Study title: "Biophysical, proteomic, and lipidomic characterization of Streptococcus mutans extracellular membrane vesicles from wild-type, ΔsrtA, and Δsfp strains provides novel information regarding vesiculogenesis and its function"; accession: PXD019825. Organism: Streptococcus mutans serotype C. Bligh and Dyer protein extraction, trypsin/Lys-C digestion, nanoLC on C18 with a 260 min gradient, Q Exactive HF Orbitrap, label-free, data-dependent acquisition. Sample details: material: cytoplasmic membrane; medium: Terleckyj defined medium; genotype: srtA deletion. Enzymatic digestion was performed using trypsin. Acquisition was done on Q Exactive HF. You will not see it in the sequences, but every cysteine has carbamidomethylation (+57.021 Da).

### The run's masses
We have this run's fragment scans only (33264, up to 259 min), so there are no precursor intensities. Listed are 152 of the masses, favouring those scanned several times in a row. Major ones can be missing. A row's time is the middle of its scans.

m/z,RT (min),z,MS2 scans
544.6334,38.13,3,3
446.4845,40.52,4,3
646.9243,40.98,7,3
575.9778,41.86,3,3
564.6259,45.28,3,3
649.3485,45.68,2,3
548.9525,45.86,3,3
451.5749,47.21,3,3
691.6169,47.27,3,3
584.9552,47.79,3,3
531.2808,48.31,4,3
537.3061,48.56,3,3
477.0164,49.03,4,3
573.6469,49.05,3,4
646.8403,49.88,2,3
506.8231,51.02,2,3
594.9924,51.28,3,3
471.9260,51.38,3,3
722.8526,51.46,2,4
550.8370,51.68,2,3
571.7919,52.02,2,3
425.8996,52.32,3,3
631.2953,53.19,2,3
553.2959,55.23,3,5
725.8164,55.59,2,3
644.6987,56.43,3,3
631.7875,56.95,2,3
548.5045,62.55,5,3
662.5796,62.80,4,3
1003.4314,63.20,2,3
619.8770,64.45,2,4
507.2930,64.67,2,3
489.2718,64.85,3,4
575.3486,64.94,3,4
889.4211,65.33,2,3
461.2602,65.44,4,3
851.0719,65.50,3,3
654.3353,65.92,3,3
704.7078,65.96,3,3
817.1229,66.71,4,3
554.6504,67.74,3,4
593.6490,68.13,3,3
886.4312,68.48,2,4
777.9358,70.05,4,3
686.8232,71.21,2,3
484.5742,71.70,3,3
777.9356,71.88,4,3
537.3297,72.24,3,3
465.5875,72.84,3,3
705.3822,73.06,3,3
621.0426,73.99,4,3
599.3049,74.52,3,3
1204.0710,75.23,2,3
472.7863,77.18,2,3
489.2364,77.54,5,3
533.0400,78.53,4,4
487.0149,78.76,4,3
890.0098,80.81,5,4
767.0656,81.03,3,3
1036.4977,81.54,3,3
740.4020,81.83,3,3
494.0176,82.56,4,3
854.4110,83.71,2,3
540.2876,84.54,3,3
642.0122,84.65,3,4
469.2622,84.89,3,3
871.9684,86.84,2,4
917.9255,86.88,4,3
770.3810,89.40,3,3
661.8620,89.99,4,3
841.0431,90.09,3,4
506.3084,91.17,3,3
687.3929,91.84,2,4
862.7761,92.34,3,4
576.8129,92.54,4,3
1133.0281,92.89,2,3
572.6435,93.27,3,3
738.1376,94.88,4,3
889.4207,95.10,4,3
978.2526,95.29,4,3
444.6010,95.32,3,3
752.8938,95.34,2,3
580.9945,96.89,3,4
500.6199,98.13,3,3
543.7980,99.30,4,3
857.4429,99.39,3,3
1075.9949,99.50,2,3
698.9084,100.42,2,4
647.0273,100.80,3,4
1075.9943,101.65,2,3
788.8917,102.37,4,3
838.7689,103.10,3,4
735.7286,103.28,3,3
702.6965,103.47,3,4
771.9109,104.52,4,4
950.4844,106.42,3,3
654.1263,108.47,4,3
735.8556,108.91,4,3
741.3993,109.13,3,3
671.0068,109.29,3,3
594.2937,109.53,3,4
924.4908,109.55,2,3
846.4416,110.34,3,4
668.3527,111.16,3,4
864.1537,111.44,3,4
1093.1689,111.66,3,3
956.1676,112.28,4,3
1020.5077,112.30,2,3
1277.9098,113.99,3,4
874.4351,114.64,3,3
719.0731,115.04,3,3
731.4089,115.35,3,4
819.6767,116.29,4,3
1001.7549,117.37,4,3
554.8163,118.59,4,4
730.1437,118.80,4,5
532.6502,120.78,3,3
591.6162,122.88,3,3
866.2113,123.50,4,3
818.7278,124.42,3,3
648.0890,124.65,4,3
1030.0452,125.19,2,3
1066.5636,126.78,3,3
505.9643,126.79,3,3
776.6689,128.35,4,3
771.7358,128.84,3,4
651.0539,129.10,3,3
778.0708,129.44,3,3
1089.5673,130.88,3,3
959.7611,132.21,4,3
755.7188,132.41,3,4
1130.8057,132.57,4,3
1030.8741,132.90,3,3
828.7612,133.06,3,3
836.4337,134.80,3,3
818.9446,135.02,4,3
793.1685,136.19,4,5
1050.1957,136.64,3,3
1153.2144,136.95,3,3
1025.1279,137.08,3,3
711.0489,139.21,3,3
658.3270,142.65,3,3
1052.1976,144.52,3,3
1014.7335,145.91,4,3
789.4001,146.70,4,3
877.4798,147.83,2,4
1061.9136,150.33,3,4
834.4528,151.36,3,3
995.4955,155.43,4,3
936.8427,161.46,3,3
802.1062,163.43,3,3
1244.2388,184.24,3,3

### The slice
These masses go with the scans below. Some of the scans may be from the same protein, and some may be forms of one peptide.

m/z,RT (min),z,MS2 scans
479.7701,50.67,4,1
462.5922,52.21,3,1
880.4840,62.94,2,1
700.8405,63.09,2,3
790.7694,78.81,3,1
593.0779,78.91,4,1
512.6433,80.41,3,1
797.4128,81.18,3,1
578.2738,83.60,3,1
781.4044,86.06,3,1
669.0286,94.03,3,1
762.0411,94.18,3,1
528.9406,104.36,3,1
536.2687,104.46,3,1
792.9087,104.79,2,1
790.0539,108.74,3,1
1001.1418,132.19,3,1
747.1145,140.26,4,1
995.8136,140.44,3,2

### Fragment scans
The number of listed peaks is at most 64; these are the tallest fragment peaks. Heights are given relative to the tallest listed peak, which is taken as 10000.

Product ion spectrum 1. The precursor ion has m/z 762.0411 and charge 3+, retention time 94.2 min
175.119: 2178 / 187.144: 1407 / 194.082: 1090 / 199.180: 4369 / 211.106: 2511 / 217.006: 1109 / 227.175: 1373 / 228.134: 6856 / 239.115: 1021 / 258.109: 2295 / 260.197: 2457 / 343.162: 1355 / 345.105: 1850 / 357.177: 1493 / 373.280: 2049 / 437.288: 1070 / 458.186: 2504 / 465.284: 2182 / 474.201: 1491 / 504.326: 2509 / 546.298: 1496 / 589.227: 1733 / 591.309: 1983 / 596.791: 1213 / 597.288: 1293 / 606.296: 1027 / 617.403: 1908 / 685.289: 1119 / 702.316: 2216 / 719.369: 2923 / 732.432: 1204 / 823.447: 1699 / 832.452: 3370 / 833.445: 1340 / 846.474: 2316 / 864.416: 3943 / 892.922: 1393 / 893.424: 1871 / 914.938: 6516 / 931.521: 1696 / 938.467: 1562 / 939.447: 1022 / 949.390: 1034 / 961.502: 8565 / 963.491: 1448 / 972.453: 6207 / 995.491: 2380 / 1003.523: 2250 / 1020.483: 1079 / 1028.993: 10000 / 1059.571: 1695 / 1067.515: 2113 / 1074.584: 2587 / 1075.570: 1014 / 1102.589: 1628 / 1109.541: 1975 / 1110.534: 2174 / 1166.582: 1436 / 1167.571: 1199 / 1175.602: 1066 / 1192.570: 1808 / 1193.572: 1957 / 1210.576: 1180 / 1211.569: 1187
Leading candidate: VQIDTPEEYQGAVIQSLSER plus a sodium ion in place of a proton (+21.982 Da), site not determined
ID confidence: 90%
Not ruled out: n/a
Protein: Large ribosomal subunit assembly factor BipA (typA, A0AAX1JZJ9)
Ions assigned:
175.119  y1
591.309  y5
719.369  y6
832.452  y7
931.521  y8
1059.571  y10
864.416  y15 2+
914.938  y16 2+
972.453  y17 2+
1028.993  y18 2+
228.134  b2
1020.483  y18-NH3 2+
211.106  b2-NH3
357.177  int. QID

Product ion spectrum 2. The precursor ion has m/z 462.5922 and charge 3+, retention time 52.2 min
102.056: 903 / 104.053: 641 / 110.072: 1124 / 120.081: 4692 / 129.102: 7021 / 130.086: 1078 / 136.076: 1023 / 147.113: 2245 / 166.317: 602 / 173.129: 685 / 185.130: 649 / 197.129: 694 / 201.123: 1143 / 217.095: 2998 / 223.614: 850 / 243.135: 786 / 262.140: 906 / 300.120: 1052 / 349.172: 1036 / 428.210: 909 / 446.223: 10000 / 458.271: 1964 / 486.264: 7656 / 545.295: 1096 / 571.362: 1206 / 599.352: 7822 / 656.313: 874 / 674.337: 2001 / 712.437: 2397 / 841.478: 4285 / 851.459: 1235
Leading candidate: RLSELLEVPSDK
ID confidence: 99%
Not ruled out: n/a
Protein: ABC transporter ATP-binding protein (IGS65_002910, A0AAX1K4M4)
Ions assigned:
147.113  y1
262.140  y2
349.172  y3
446.223  y4
223.614  y4 2+
545.295  y5
674.337  y6
486.264  b4
599.352  b5
712.437  b6
841.478  b7
129.102  y1-H2O
130.086  y1-NH3
428.210  y4-H2O
458.271  a4
173.129  int. LS-CO
197.129  int. VP
201.123  int. LS
243.135  int. EL
300.120  int. PSD
102.056  imm E

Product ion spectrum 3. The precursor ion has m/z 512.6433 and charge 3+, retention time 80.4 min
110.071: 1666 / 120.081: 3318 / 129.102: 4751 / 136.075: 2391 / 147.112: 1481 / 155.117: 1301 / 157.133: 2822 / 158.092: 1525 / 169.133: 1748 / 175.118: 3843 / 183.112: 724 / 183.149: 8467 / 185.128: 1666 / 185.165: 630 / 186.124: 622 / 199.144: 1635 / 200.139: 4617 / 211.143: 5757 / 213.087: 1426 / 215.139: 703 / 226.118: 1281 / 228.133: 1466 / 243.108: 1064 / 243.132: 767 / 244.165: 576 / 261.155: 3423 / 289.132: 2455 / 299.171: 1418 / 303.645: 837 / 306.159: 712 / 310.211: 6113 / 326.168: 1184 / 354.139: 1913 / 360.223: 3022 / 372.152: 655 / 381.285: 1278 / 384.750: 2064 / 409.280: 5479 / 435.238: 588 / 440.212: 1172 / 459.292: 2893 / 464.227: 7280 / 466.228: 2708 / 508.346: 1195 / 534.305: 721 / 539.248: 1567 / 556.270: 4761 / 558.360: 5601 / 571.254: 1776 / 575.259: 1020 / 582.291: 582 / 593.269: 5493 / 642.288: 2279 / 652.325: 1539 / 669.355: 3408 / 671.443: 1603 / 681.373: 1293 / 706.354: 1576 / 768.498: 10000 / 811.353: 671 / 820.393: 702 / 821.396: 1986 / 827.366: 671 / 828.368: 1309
Leading candidate: ALEQNLVPIVVVNK
ID confidence: 99%
Not ruled out: n/a
Protein: Large ribosomal subunit assembly factor BipA (typA, A0AAX1JZJ9)
Ions assigned:
147.112  y1
261.155  y2
360.223  y3
459.292  y4
558.360  y5
671.443  y6
768.498  y7
384.750  y7 2+
185.128  b2
556.270  b5
669.355  b6
129.102  y1-H2O
539.248  b5-NH3
652.325  b6-NH3
157.133  a2
310.211  int. LVP
354.139  int. EQN-H2O
372.152  int. EQN
409.280  int. VPIV
508.346  int. PIVVV
Further peaks fit a co-eluting peptide: MPDLNAANLESAMR/3 at m/z 511.58, with y1 175.118, y2 306.159, y4 464.227, b5 571.254, y5 593.269, b6 642.288, y6 706.354, y7 820.393, b8 827.366

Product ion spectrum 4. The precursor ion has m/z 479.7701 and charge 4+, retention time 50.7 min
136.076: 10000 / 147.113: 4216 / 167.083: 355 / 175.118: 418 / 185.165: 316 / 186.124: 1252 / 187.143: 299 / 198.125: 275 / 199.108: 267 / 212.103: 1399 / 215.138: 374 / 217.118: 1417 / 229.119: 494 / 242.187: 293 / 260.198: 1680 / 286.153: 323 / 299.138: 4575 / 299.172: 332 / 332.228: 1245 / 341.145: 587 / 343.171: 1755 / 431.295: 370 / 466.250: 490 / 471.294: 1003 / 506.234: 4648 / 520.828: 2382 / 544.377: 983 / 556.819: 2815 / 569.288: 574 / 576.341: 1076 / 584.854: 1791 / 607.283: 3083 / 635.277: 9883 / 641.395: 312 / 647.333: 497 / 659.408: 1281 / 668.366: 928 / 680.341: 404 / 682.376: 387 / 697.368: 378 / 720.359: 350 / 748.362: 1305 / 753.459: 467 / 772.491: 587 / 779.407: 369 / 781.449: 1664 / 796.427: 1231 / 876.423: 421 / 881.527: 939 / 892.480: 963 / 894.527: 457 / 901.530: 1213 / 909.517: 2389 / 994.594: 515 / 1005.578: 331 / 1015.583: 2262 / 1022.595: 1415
Leading candidate: REGYELQVSRPEVIIK
ID confidence: 99%
Not ruled out: n/a
Protein: Large ribosomal subunit assembly factor BipA (typA, A0AAX1JZJ9)
Ions assigned:
147.113  y1
260.198  y2
187.143  y3 2+
471.294  y8 2+
520.828  y9 2+
584.854  y10 2+
641.395  y11 2+
286.153  b2
343.171  b3
506.234  b4
635.277  b5
748.362  b6
876.423  b7
242.187  y2-H2O
576.341  y10-NH3 2+
607.283  a5
229.119  int. EV
136.076  imm Y
Further peaks fit a co-eluting peptide: YYPNELDLVGKK/3 at m/z 480.26, with y3 332.228, y4 431.295, y5 544.377, y6 659.408, y7 772.491, y8 901.530, y9 1015.583

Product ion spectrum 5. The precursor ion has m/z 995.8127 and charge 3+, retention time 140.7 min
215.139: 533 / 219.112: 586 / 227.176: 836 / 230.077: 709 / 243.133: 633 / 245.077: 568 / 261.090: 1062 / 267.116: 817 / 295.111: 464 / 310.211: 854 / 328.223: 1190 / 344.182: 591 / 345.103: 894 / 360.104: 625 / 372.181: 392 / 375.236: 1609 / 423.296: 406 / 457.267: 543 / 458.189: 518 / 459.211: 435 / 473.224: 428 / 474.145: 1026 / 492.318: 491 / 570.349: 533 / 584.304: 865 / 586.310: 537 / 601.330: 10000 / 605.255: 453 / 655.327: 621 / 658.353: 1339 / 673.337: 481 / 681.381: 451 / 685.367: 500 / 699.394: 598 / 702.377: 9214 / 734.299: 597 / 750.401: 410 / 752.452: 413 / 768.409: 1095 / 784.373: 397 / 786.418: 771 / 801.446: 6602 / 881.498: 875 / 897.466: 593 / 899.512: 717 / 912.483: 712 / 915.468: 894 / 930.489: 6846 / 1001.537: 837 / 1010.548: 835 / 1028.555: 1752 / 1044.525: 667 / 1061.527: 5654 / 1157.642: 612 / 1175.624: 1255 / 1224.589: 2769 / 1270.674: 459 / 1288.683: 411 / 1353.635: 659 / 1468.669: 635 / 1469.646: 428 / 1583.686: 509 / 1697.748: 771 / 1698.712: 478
Leading candidate: ILTLEESLEFLNDDEYMEVTPESIR
ID confidence: 99%
Not ruled out: n/a
Protein: Large ribosomal subunit assembly factor BipA (typA, A0AAX1JZJ9)
Ions assigned:
375.236  y3
601.330  y5
702.377  y6
801.446  y7
930.489  y8
1061.527  y9
1224.589  y10
1353.635  y11
1468.669  y12
1583.686  y13
1697.748  y14
227.176  b2
328.223  b3
570.349  b5
699.394  b6
786.418  b7
899.512  b8
1028.555  b9
1175.624  b10
1288.683  b11
584.304  y5-NH3
912.483  y8-H2O
310.211  b3-H2O
423.296  b4-H2O
681.381  b6-H2O
768.409  b7-H2O
881.498  b8-H2O
1010.548  b9-H2O
1270.674  b11-H2O
215.139  int. LT
230.077  int. ND
243.133  int. LE
245.077  int. DE
261.090  int. ME
267.116  int. YM-CO
295.111  int. YM
344.182  int. TLE
345.103  int. NDD
360.104  int. DDE
457.267  int. LTLE
458.189  int. LNDD
459.211  int. LEES
473.224  int. TLEE
474.145  int. NDDE

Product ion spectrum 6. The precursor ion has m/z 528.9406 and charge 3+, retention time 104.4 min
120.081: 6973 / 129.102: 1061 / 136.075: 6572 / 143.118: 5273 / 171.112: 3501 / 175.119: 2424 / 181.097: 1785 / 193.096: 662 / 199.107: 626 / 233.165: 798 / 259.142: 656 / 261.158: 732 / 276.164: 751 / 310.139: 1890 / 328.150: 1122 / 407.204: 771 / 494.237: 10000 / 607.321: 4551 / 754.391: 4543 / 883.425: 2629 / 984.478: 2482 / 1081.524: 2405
Leading candidate: GLIGYPTEFLSMTR
ID confidence: 99%
Not ruled out: n/a
Protein: Large ribosomal subunit assembly factor BipA (typA, A0AAX1JZJ9)
Ions assigned:
175.119  y1
276.164  y2
407.204  y3
494.237  y4
607.321  y5
754.391  y6
883.425  y7
984.478  y8
1081.524  y9
171.112  b2
259.142  y2-NH3
143.118  a2
181.097  int. PT-H2O
199.107  int. PT
233.165  int. FL-CO
261.158  int. FL
310.139  int. PTE-H2O
328.150  int. PTE
120.081  imm F
136.075  imm Y

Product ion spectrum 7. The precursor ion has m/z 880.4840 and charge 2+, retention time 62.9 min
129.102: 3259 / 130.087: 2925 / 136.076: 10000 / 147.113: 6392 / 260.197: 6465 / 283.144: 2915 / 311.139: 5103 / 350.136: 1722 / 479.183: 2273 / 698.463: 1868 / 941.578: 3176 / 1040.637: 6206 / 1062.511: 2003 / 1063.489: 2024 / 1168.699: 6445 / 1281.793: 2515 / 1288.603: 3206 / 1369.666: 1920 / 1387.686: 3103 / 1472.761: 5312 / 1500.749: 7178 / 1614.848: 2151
Against scan 4, this peptide measures about 156.10 Da lighter. The peaks in common include scan 4's y1 and y2. Moved by the same mass: that scan's b4 to 350.136 (b3 here), b5 to 479.183 (b4 here).
Leading candidate: EGYELQVSRPEVIIK
ID confidence: 99%
Not ruled out: n/a
Protein: Large ribosomal subunit assembly factor BipA (typA, A0AAX1JZJ9)
Ions assigned:
147.113  y1
260.197  y2
941.578  y8
1040.637  y9
1168.699  y10
1281.793  y11
350.136  b3
479.183  b4
1062.511  b9
1288.603  b11
1387.686  b12
1500.749  b13
129.102  y1-H2O
130.087  y1-NH3
1369.666  b12-H2O
136.076  imm Y

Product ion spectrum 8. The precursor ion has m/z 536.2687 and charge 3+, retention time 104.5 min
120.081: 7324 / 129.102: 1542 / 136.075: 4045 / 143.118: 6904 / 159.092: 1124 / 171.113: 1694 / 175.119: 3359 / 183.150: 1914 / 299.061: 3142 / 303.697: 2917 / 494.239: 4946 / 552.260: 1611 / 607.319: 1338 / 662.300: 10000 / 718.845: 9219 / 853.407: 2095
Relative to scan 6, the neutral mass is about 21.98 Da heavier. Shared peaks include that scan's b2, y1, y4 and y5.
Leading candidate: GLIGYPTEFLSMTR plus a sodium ion in place of a proton (+21.982 Da), site not determined
ID confidence: 90%
Not ruled out: n/a
Protein: Large ribosomal subunit assembly factor BipA (typA, A0AAX1JZJ9)
Ions assigned:
175.119  y1
494.239  y4
607.319  y5
552.260  y9 2+
662.300  y11 2+
718.845  y12 2+
171.113  b2
853.407  b8
143.118  a2
120.081  imm F
136.075  imm Y

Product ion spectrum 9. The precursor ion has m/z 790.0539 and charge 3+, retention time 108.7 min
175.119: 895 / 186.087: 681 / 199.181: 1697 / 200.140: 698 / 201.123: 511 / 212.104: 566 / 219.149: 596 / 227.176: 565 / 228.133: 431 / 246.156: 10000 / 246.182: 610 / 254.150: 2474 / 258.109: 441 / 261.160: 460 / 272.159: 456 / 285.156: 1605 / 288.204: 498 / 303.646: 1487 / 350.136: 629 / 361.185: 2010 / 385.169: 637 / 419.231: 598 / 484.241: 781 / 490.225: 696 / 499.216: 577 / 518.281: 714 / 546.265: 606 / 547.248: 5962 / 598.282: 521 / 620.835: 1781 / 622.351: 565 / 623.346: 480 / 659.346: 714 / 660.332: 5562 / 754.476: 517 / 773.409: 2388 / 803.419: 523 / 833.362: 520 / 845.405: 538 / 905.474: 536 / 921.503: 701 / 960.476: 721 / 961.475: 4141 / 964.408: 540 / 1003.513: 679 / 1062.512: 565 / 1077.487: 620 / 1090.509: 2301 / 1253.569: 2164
Leading candidate: GTIFVNPGTEVYEGMIIGEN(deam)AR
ID confidence: 99%
Not ruled out: n/a
Protein: Large ribosomal subunit assembly factor BipA (typA, A0AAX1JZJ9)
Ions assigned:
175.119  y1
246.156  y2
361.185  y3
490.225  y4
547.248  y5
660.332  y6
773.409  y7
961.475  y9
1090.509  y10
1253.569  y11
272.159  b3
419.231  b4
254.150  b3-H2O
199.181  int. II-CO
212.104  int. NP
227.176  int. II
261.160  int. IF
350.136  int. YEG
385.169  int. PGTE
484.241  int. PGTEV

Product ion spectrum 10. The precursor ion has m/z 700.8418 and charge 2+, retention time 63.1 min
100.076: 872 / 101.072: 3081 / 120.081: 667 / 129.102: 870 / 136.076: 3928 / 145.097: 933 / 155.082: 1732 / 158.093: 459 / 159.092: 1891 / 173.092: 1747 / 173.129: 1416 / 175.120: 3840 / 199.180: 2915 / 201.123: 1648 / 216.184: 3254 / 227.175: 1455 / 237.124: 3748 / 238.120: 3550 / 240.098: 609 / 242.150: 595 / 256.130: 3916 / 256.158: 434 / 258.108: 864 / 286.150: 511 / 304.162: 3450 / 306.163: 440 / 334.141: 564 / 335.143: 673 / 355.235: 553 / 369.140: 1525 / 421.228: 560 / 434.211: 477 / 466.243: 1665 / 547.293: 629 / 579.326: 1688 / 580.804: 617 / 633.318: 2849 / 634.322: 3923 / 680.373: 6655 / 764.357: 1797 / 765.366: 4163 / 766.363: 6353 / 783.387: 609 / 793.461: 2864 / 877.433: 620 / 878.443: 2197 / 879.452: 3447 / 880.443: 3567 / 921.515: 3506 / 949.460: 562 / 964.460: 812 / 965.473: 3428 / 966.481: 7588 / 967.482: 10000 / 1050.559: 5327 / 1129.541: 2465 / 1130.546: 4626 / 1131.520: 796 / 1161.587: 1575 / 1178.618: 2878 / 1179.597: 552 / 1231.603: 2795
Leading candidate: ATTYSIMSIEER
ID confidence: 99%
Not ruled out: n/a
Protein: Large ribosomal subunit assembly factor BipA (typA, A0AAX1JZJ9)
Ions assigned:
175.120  y1
304.162  y2
633.318  y5
764.357  y6
877.433  y7
964.460  y8
173.092  b2
158.093  y1-NH3
286.150  y2-H2O
155.082  b2-H2O
256.130  b3-H2O
145.097  a2
136.076  imm Y

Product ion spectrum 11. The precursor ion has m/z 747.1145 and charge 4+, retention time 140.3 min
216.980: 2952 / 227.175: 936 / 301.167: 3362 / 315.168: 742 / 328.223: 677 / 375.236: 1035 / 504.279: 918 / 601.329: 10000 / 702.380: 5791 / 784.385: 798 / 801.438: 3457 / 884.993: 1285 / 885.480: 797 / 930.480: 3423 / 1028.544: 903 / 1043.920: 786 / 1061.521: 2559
The same neutral mass as scan 5, at another charge and at about the same time. Shared peaks include scan 5's b3, b9, y3, y5, y6, y7, y8 and y9.
Leading candidate: ILTLEESLEFLNDDEYMEVTPESIR
ID confidence: 90%
Not ruled out: n/a
Protein: Large ribosomal subunit assembly factor BipA (typA, A0AAX1JZJ9)
Ions assigned:
375.236  y3
504.279  y4
601.329  y5
301.167  y5 2+
702.380  y6
801.438  y7
930.480  y8
1061.521  y9
227.175  b2
328.223  b3
1028.544  b9

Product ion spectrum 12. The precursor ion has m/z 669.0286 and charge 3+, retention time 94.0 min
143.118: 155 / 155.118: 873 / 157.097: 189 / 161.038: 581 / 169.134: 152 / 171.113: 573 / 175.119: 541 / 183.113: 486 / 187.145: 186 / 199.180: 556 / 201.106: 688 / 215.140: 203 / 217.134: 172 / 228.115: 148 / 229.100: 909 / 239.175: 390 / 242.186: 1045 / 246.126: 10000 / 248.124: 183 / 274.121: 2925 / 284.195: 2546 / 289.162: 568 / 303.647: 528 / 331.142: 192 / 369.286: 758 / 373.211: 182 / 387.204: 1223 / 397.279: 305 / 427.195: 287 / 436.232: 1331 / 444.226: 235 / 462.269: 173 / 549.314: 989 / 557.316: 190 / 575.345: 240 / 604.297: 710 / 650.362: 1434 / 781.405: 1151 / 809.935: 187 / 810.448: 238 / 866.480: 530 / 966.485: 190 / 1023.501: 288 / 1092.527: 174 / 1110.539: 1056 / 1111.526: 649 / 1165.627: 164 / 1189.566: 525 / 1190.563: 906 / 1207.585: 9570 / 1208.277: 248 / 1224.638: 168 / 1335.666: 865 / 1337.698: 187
Leading candidate: CLLGLIKPSGGQMTLFGGR
ID confidence: 99%
Not ruled out: n/a
Protein: ABC transporter ATP-binding protein (IGS65_002910, A0AAX1K4M4)
Ions assigned:
175.119  y1
289.162  y3
436.232  y4
549.314  y5
650.362  y6
781.405  y7
966.485  y9
1023.501  y10
1110.539  y11
1207.585  y12
604.297  y12 2+
1335.666  y13
809.935  y16 2+
866.480  y17 2+
274.121  b2
387.204  b3
444.226  b4
557.316  b5
1092.527  y11-H2O
1189.566  y12-H2O
1190.563  y12-NH3
1337.698  b13-H2O
246.126  a2
143.118  int. LG-CO
171.113  int. LG
187.145  int. TL-CO
215.140  int. TL
242.186  int. IK
284.195  int. LLG
397.279  int. LLGL
427.195  int. PSGGQ

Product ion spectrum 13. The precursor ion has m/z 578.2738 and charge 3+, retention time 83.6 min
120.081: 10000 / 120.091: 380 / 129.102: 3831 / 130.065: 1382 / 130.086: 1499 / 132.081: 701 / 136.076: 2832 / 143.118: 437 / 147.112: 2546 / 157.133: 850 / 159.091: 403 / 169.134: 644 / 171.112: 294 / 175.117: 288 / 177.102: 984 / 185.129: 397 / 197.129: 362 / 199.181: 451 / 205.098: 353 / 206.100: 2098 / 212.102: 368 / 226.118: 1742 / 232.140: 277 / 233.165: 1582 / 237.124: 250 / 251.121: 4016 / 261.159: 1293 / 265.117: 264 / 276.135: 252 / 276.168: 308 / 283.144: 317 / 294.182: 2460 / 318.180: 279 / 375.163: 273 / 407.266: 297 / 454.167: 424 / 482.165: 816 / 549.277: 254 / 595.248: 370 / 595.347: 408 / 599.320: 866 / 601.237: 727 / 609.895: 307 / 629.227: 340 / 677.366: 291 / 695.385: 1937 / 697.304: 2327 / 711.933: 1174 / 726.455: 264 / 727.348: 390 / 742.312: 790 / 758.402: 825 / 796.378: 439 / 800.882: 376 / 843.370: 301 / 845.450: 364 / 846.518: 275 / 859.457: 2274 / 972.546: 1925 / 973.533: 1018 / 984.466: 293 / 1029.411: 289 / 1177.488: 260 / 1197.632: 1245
Leading candidate: MFDDNHLTYTSLFK selected as M+1
ID confidence: 99%
Not ruled out: n/a
Protein: LysR family transcriptional regulator (IGS65_002195, A0AAX1K3G5)
Ions assigned:
147.112  y1
294.182  y2
407.266  y3
595.347  y5
758.402  y6
859.457  y7
972.546  y8
727.348  y12 2+
800.882  y13 2+
129.102  y1-H2O
130.086  y1-NH3
251.121  a2
233.165  int. LF-CO
237.124  int. TY-CO
261.159  int. LF
265.117  int. TY
482.165  int. DDNH
120.081  imm F
136.076  imm Y

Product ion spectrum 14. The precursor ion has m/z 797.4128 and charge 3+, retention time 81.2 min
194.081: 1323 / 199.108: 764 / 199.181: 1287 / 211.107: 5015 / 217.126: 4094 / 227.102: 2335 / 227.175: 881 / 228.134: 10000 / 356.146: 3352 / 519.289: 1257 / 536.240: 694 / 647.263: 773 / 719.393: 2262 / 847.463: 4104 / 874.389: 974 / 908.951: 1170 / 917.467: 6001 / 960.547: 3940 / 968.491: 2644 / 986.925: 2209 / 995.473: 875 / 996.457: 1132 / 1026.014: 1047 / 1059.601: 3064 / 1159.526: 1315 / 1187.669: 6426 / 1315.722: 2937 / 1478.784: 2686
Leading candidate: VQIDTPEEYQGAVIQSLSERK
ID confidence: 99%
Not ruled out: n/a
Protein: Large ribosomal subunit assembly factor BipA (typA, A0AAX1JZJ9)
Ions assigned:
519.289  y4
719.393  y6
847.463  y7
960.547  y8
1059.601  y9
1187.669  y11
1315.722  y12
1478.784  y13
917.467  y16 2+
228.134  b2
908.951  y16-NH3 2+
211.107  b2-NH3
199.108  int. TP
227.102  int. PE
356.146  int. PEE
647.263  int. PEEYQ

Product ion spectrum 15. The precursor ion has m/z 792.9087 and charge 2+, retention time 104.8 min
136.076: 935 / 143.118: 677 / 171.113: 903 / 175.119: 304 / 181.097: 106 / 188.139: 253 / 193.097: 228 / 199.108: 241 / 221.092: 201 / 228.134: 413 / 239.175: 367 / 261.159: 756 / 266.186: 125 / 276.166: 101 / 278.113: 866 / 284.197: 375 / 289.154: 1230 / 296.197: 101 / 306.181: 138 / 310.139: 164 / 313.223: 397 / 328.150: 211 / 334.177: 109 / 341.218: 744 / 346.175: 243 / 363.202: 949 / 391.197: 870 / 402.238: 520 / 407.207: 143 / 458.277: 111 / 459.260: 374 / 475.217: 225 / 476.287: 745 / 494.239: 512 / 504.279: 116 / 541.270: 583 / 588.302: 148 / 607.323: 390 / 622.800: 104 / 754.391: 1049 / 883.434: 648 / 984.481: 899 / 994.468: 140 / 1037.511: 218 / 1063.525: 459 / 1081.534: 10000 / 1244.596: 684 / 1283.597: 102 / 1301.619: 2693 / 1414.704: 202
The same neutral mass as scan 6, at another charge and at about the same time. The peaks in common include that scan's y2, y3, y4, y5, y6, y7, y8 and y9.
Leading candidate: GLIGYPTEFLSMTR
ID confidence: 99%
Not ruled out: n/a
Protein: Large ribosomal subunit assembly factor BipA (typA, A0AAX1JZJ9)
Ions assigned:
175.119  y1
276.166  y2
407.207  y3
494.239  y4
607.323  y5
754.391  y6
883.434  y7
984.481  y8
1081.534  y9
541.270  y9 2+
1244.596  y10
622.800  y10 2+
1301.619  y11
1414.704  y12
171.113  b2
284.197  b3
341.218  b4
504.279  b5
1063.525  y9-H2O
1283.597  y11-H2O
266.186  b3-H2O
143.118  a2
313.223  a4
476.287  a5
181.097  int. PT-H2O
193.097  int. GY-CO
199.108  int. PT
221.092  int. GY
261.159  int. FL
310.139  int. PTE-H2O
328.150  int. PTE
334.177  int. IGY
475.217  int. PTEF
588.302  int. PTEFL
136.076  imm Y

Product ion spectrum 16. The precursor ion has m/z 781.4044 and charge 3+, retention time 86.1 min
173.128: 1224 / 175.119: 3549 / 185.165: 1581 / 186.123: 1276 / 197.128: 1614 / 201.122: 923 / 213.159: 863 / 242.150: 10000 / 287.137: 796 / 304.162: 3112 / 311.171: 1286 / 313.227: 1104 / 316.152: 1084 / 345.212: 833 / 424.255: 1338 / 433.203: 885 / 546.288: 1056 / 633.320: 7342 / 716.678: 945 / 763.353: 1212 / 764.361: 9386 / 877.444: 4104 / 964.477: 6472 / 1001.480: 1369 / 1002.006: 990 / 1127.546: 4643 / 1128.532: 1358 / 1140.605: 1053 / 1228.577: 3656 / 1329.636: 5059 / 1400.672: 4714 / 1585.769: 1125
Against scan 10, this peptide measures about 941.52 Da heavier. Shared peaks include that scan's y1, y2, y5, y6, y7 and y8.
Leading candidate: GALVSIDTGKATTYSIMSIEER
ID confidence: 99%
Not ruled out: n/a
Protein: Large ribosomal subunit assembly factor BipA (typA, A0AAX1JZJ9)
Ions assigned:
175.119  y1
304.162  y2
433.203  y3
546.288  y4
633.320  y5
764.361  y6
877.444  y7
964.477  y8
1127.546  y9
1228.577  y10
1329.636  y11
1400.672  y12
242.150  b3
287.137  y2-NH3
173.128  int. SI-CO
185.165  int. LV-CO
186.123  int. GK
201.122  int. SI
213.159  int. LV
316.152  int. SID

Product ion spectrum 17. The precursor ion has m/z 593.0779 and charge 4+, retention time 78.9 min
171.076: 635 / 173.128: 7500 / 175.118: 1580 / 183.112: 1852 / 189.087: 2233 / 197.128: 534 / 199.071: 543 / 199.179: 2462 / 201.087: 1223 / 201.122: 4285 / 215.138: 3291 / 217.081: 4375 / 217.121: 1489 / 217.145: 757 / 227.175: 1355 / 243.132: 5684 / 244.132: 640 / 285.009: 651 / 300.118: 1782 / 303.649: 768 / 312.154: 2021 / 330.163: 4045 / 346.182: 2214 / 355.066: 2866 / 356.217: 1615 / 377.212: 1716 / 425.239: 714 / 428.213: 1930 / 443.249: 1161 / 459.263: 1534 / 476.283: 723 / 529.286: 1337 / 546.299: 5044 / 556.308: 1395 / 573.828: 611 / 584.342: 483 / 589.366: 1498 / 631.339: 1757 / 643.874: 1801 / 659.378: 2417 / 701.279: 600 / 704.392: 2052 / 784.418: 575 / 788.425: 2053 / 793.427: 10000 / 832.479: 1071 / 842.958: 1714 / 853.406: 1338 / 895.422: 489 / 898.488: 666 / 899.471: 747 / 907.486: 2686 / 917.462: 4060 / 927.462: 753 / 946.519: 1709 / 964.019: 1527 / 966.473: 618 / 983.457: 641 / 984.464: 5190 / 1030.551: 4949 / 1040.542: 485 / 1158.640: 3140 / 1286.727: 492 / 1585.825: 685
Leading candidate: LSELLEVPSDKKIEELSLGNR
ID confidence: 99%
Not ruled out: n/a
Protein: ABC transporter ATP-binding protein (IGS65_002910, A0AAX1K4M4)
Ions assigned:
175.118  y1
346.182  y3
459.263  y4
546.299  y5
659.378  y6
788.425  y7
917.462  y8
1030.551  y9
1158.640  y10
1286.727  y11
643.874  y11 2+
1585.825  y14
793.427  y14 2+
529.286  y14 3+
842.958  y15 2+
907.486  y16 2+
964.019  y17 2+
201.122  b2
330.163  b3
443.249  b4
899.471  y8-H2O
784.418  y14-H2O 2+
898.488  y16-H2O 2+
183.112  b2-H2O
312.154  b3-H2O
425.239  b4-H2O
173.128  a2
189.087  int. SE-CO
197.128  int. VP
199.071  int. SE-H2O
199.179  int. LL-CO
215.138  int. EL-CO
217.081  int. SE
227.175  int. LL
243.132  int. EL
300.118  int. PSD
356.217  int. ELL
428.213  int. PSDK
556.308  int. PSDKK

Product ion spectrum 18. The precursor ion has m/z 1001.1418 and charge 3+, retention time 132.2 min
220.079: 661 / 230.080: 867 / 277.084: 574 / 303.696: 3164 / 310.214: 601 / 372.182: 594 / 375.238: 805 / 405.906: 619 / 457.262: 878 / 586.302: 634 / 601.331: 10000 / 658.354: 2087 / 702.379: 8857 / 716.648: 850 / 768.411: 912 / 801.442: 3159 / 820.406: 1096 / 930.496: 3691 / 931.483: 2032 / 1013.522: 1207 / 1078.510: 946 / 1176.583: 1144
Relative to scan 11, this peptide measures about 15.97 Da heavier. The peaks in common include that scan's y3, y5, y6, y7 and y8.
Leading candidate: ILTLEESLEFLNDDEYM(ox)EVTPESIR
ID confidence: 60%
Not ruled out: n/a
Protein: Large ribosomal subunit assembly factor BipA (typA, A0AAX1JZJ9), if the peptide is right
Ions assigned:
375.238  y3
601.331  y5
702.379  y6
801.442  y7
930.496  y8
1013.522  y9-CH4SO
310.214  b3-H2O
768.411  b7-H2O
277.084  int. M(ox)E

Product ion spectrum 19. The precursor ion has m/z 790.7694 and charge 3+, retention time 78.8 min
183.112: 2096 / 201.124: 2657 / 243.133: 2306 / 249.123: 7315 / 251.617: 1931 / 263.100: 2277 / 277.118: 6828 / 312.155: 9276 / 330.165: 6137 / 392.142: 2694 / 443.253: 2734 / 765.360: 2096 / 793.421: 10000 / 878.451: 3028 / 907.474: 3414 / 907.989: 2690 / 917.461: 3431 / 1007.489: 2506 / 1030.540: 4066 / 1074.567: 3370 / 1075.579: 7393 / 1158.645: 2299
Leading candidate: LSELLEVPSDKKIEELSLGNR selected as M+1
ID confidence: 90%
Not ruled out: n/a
Protein: ABC transporter ATP-binding protein (IGS65_002910, A0AAX1K4M4)
Ions assigned:
917.461  y8
1030.540  y9
1158.645  y10
793.421  y14 2+
907.474  y16 2+
201.124  b2
330.165  b3
443.253  b4
183.112  b2-H2O
312.155  b3-H2O
243.133  int. EL

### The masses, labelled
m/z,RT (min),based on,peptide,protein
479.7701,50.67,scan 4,REGYELQVSRPEVIIK,typA
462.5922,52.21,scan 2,RLSELLEVPSDK,ABC transporter ATP-binding protein (A0AAX1K4M4)
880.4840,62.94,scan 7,EGYELQVSRPEVIIK,typA
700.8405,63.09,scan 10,ATTYSIMSIEER,typA
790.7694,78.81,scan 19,LSELLEVPSDKKIEELSLGNR selected as M+1,ABC transporter ATP-binding protein (A0AAX1K4M4)
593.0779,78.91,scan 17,LSELLEVPSDKKIEELSLGNR,ABC transporter ATP-binding protein (A0AAX1K4M4)
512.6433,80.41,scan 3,ALEQNLVPIVVVNK,typA
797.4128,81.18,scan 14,VQIDTPEEYQGAVIQSLSERK,typA
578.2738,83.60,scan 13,MFDDNHLTYTSLFK selected as M+1,LysR family transcriptional regulator (A0AAX1K3G5)
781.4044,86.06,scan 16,GALVSIDTGKATTYSIMSIEER,typA
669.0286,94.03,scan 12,CLLGLIKPSGGQMTLFGGR,ABC transporter ATP-binding protein (A0AAX1K4M4)
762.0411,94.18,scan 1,"VQIDTPEEYQGAVIQSLSER and a sodium ion in place of a proton (+21.982 Da), position not fixed by the fragments",typA
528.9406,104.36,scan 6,GLIGYPTEFLSMTR,typA
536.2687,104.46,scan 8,GLIGYPTEFLSMTR + a sodium ion in place of a proton (+21.982 Da) (site open),typA
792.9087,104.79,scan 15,GLIGYPTEFLSMTR,typA
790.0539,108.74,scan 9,GTIFVNPGTEVYEGMIIGEN(deam)AR,typA
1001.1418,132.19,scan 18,ILTLEESLEFLNDDEYM(ox)EVTPESIR (uncertain),"typA, if the peptide is right"
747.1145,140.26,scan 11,ILTLEESLEFLNDDEYMEVTPESIR,typA
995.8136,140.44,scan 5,ILTLEESLEFLNDDEYMEVTPESIR,typA

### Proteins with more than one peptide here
- Scans 1, 3, 4, 5, 6, 7, 8, 9, 10, 11, 14, 15 and 16: 10 peptides of Large ribosomal subunit assembly factor BipA (typA, A0AAX1JZJ9). These scans cover residues 119-132, 380-395, 408-428, 452-465, 491-534 and 567-591 of its 614 residues. Scan 18 may belong here too.
- Scans 2, 12, 17 and 19: 3 peptides of ABC transporter ATP-binding protein (IGS65_002910, A0AAX1K4M4). These scans cover residues 54-72 and 119-140 of its 286 residues.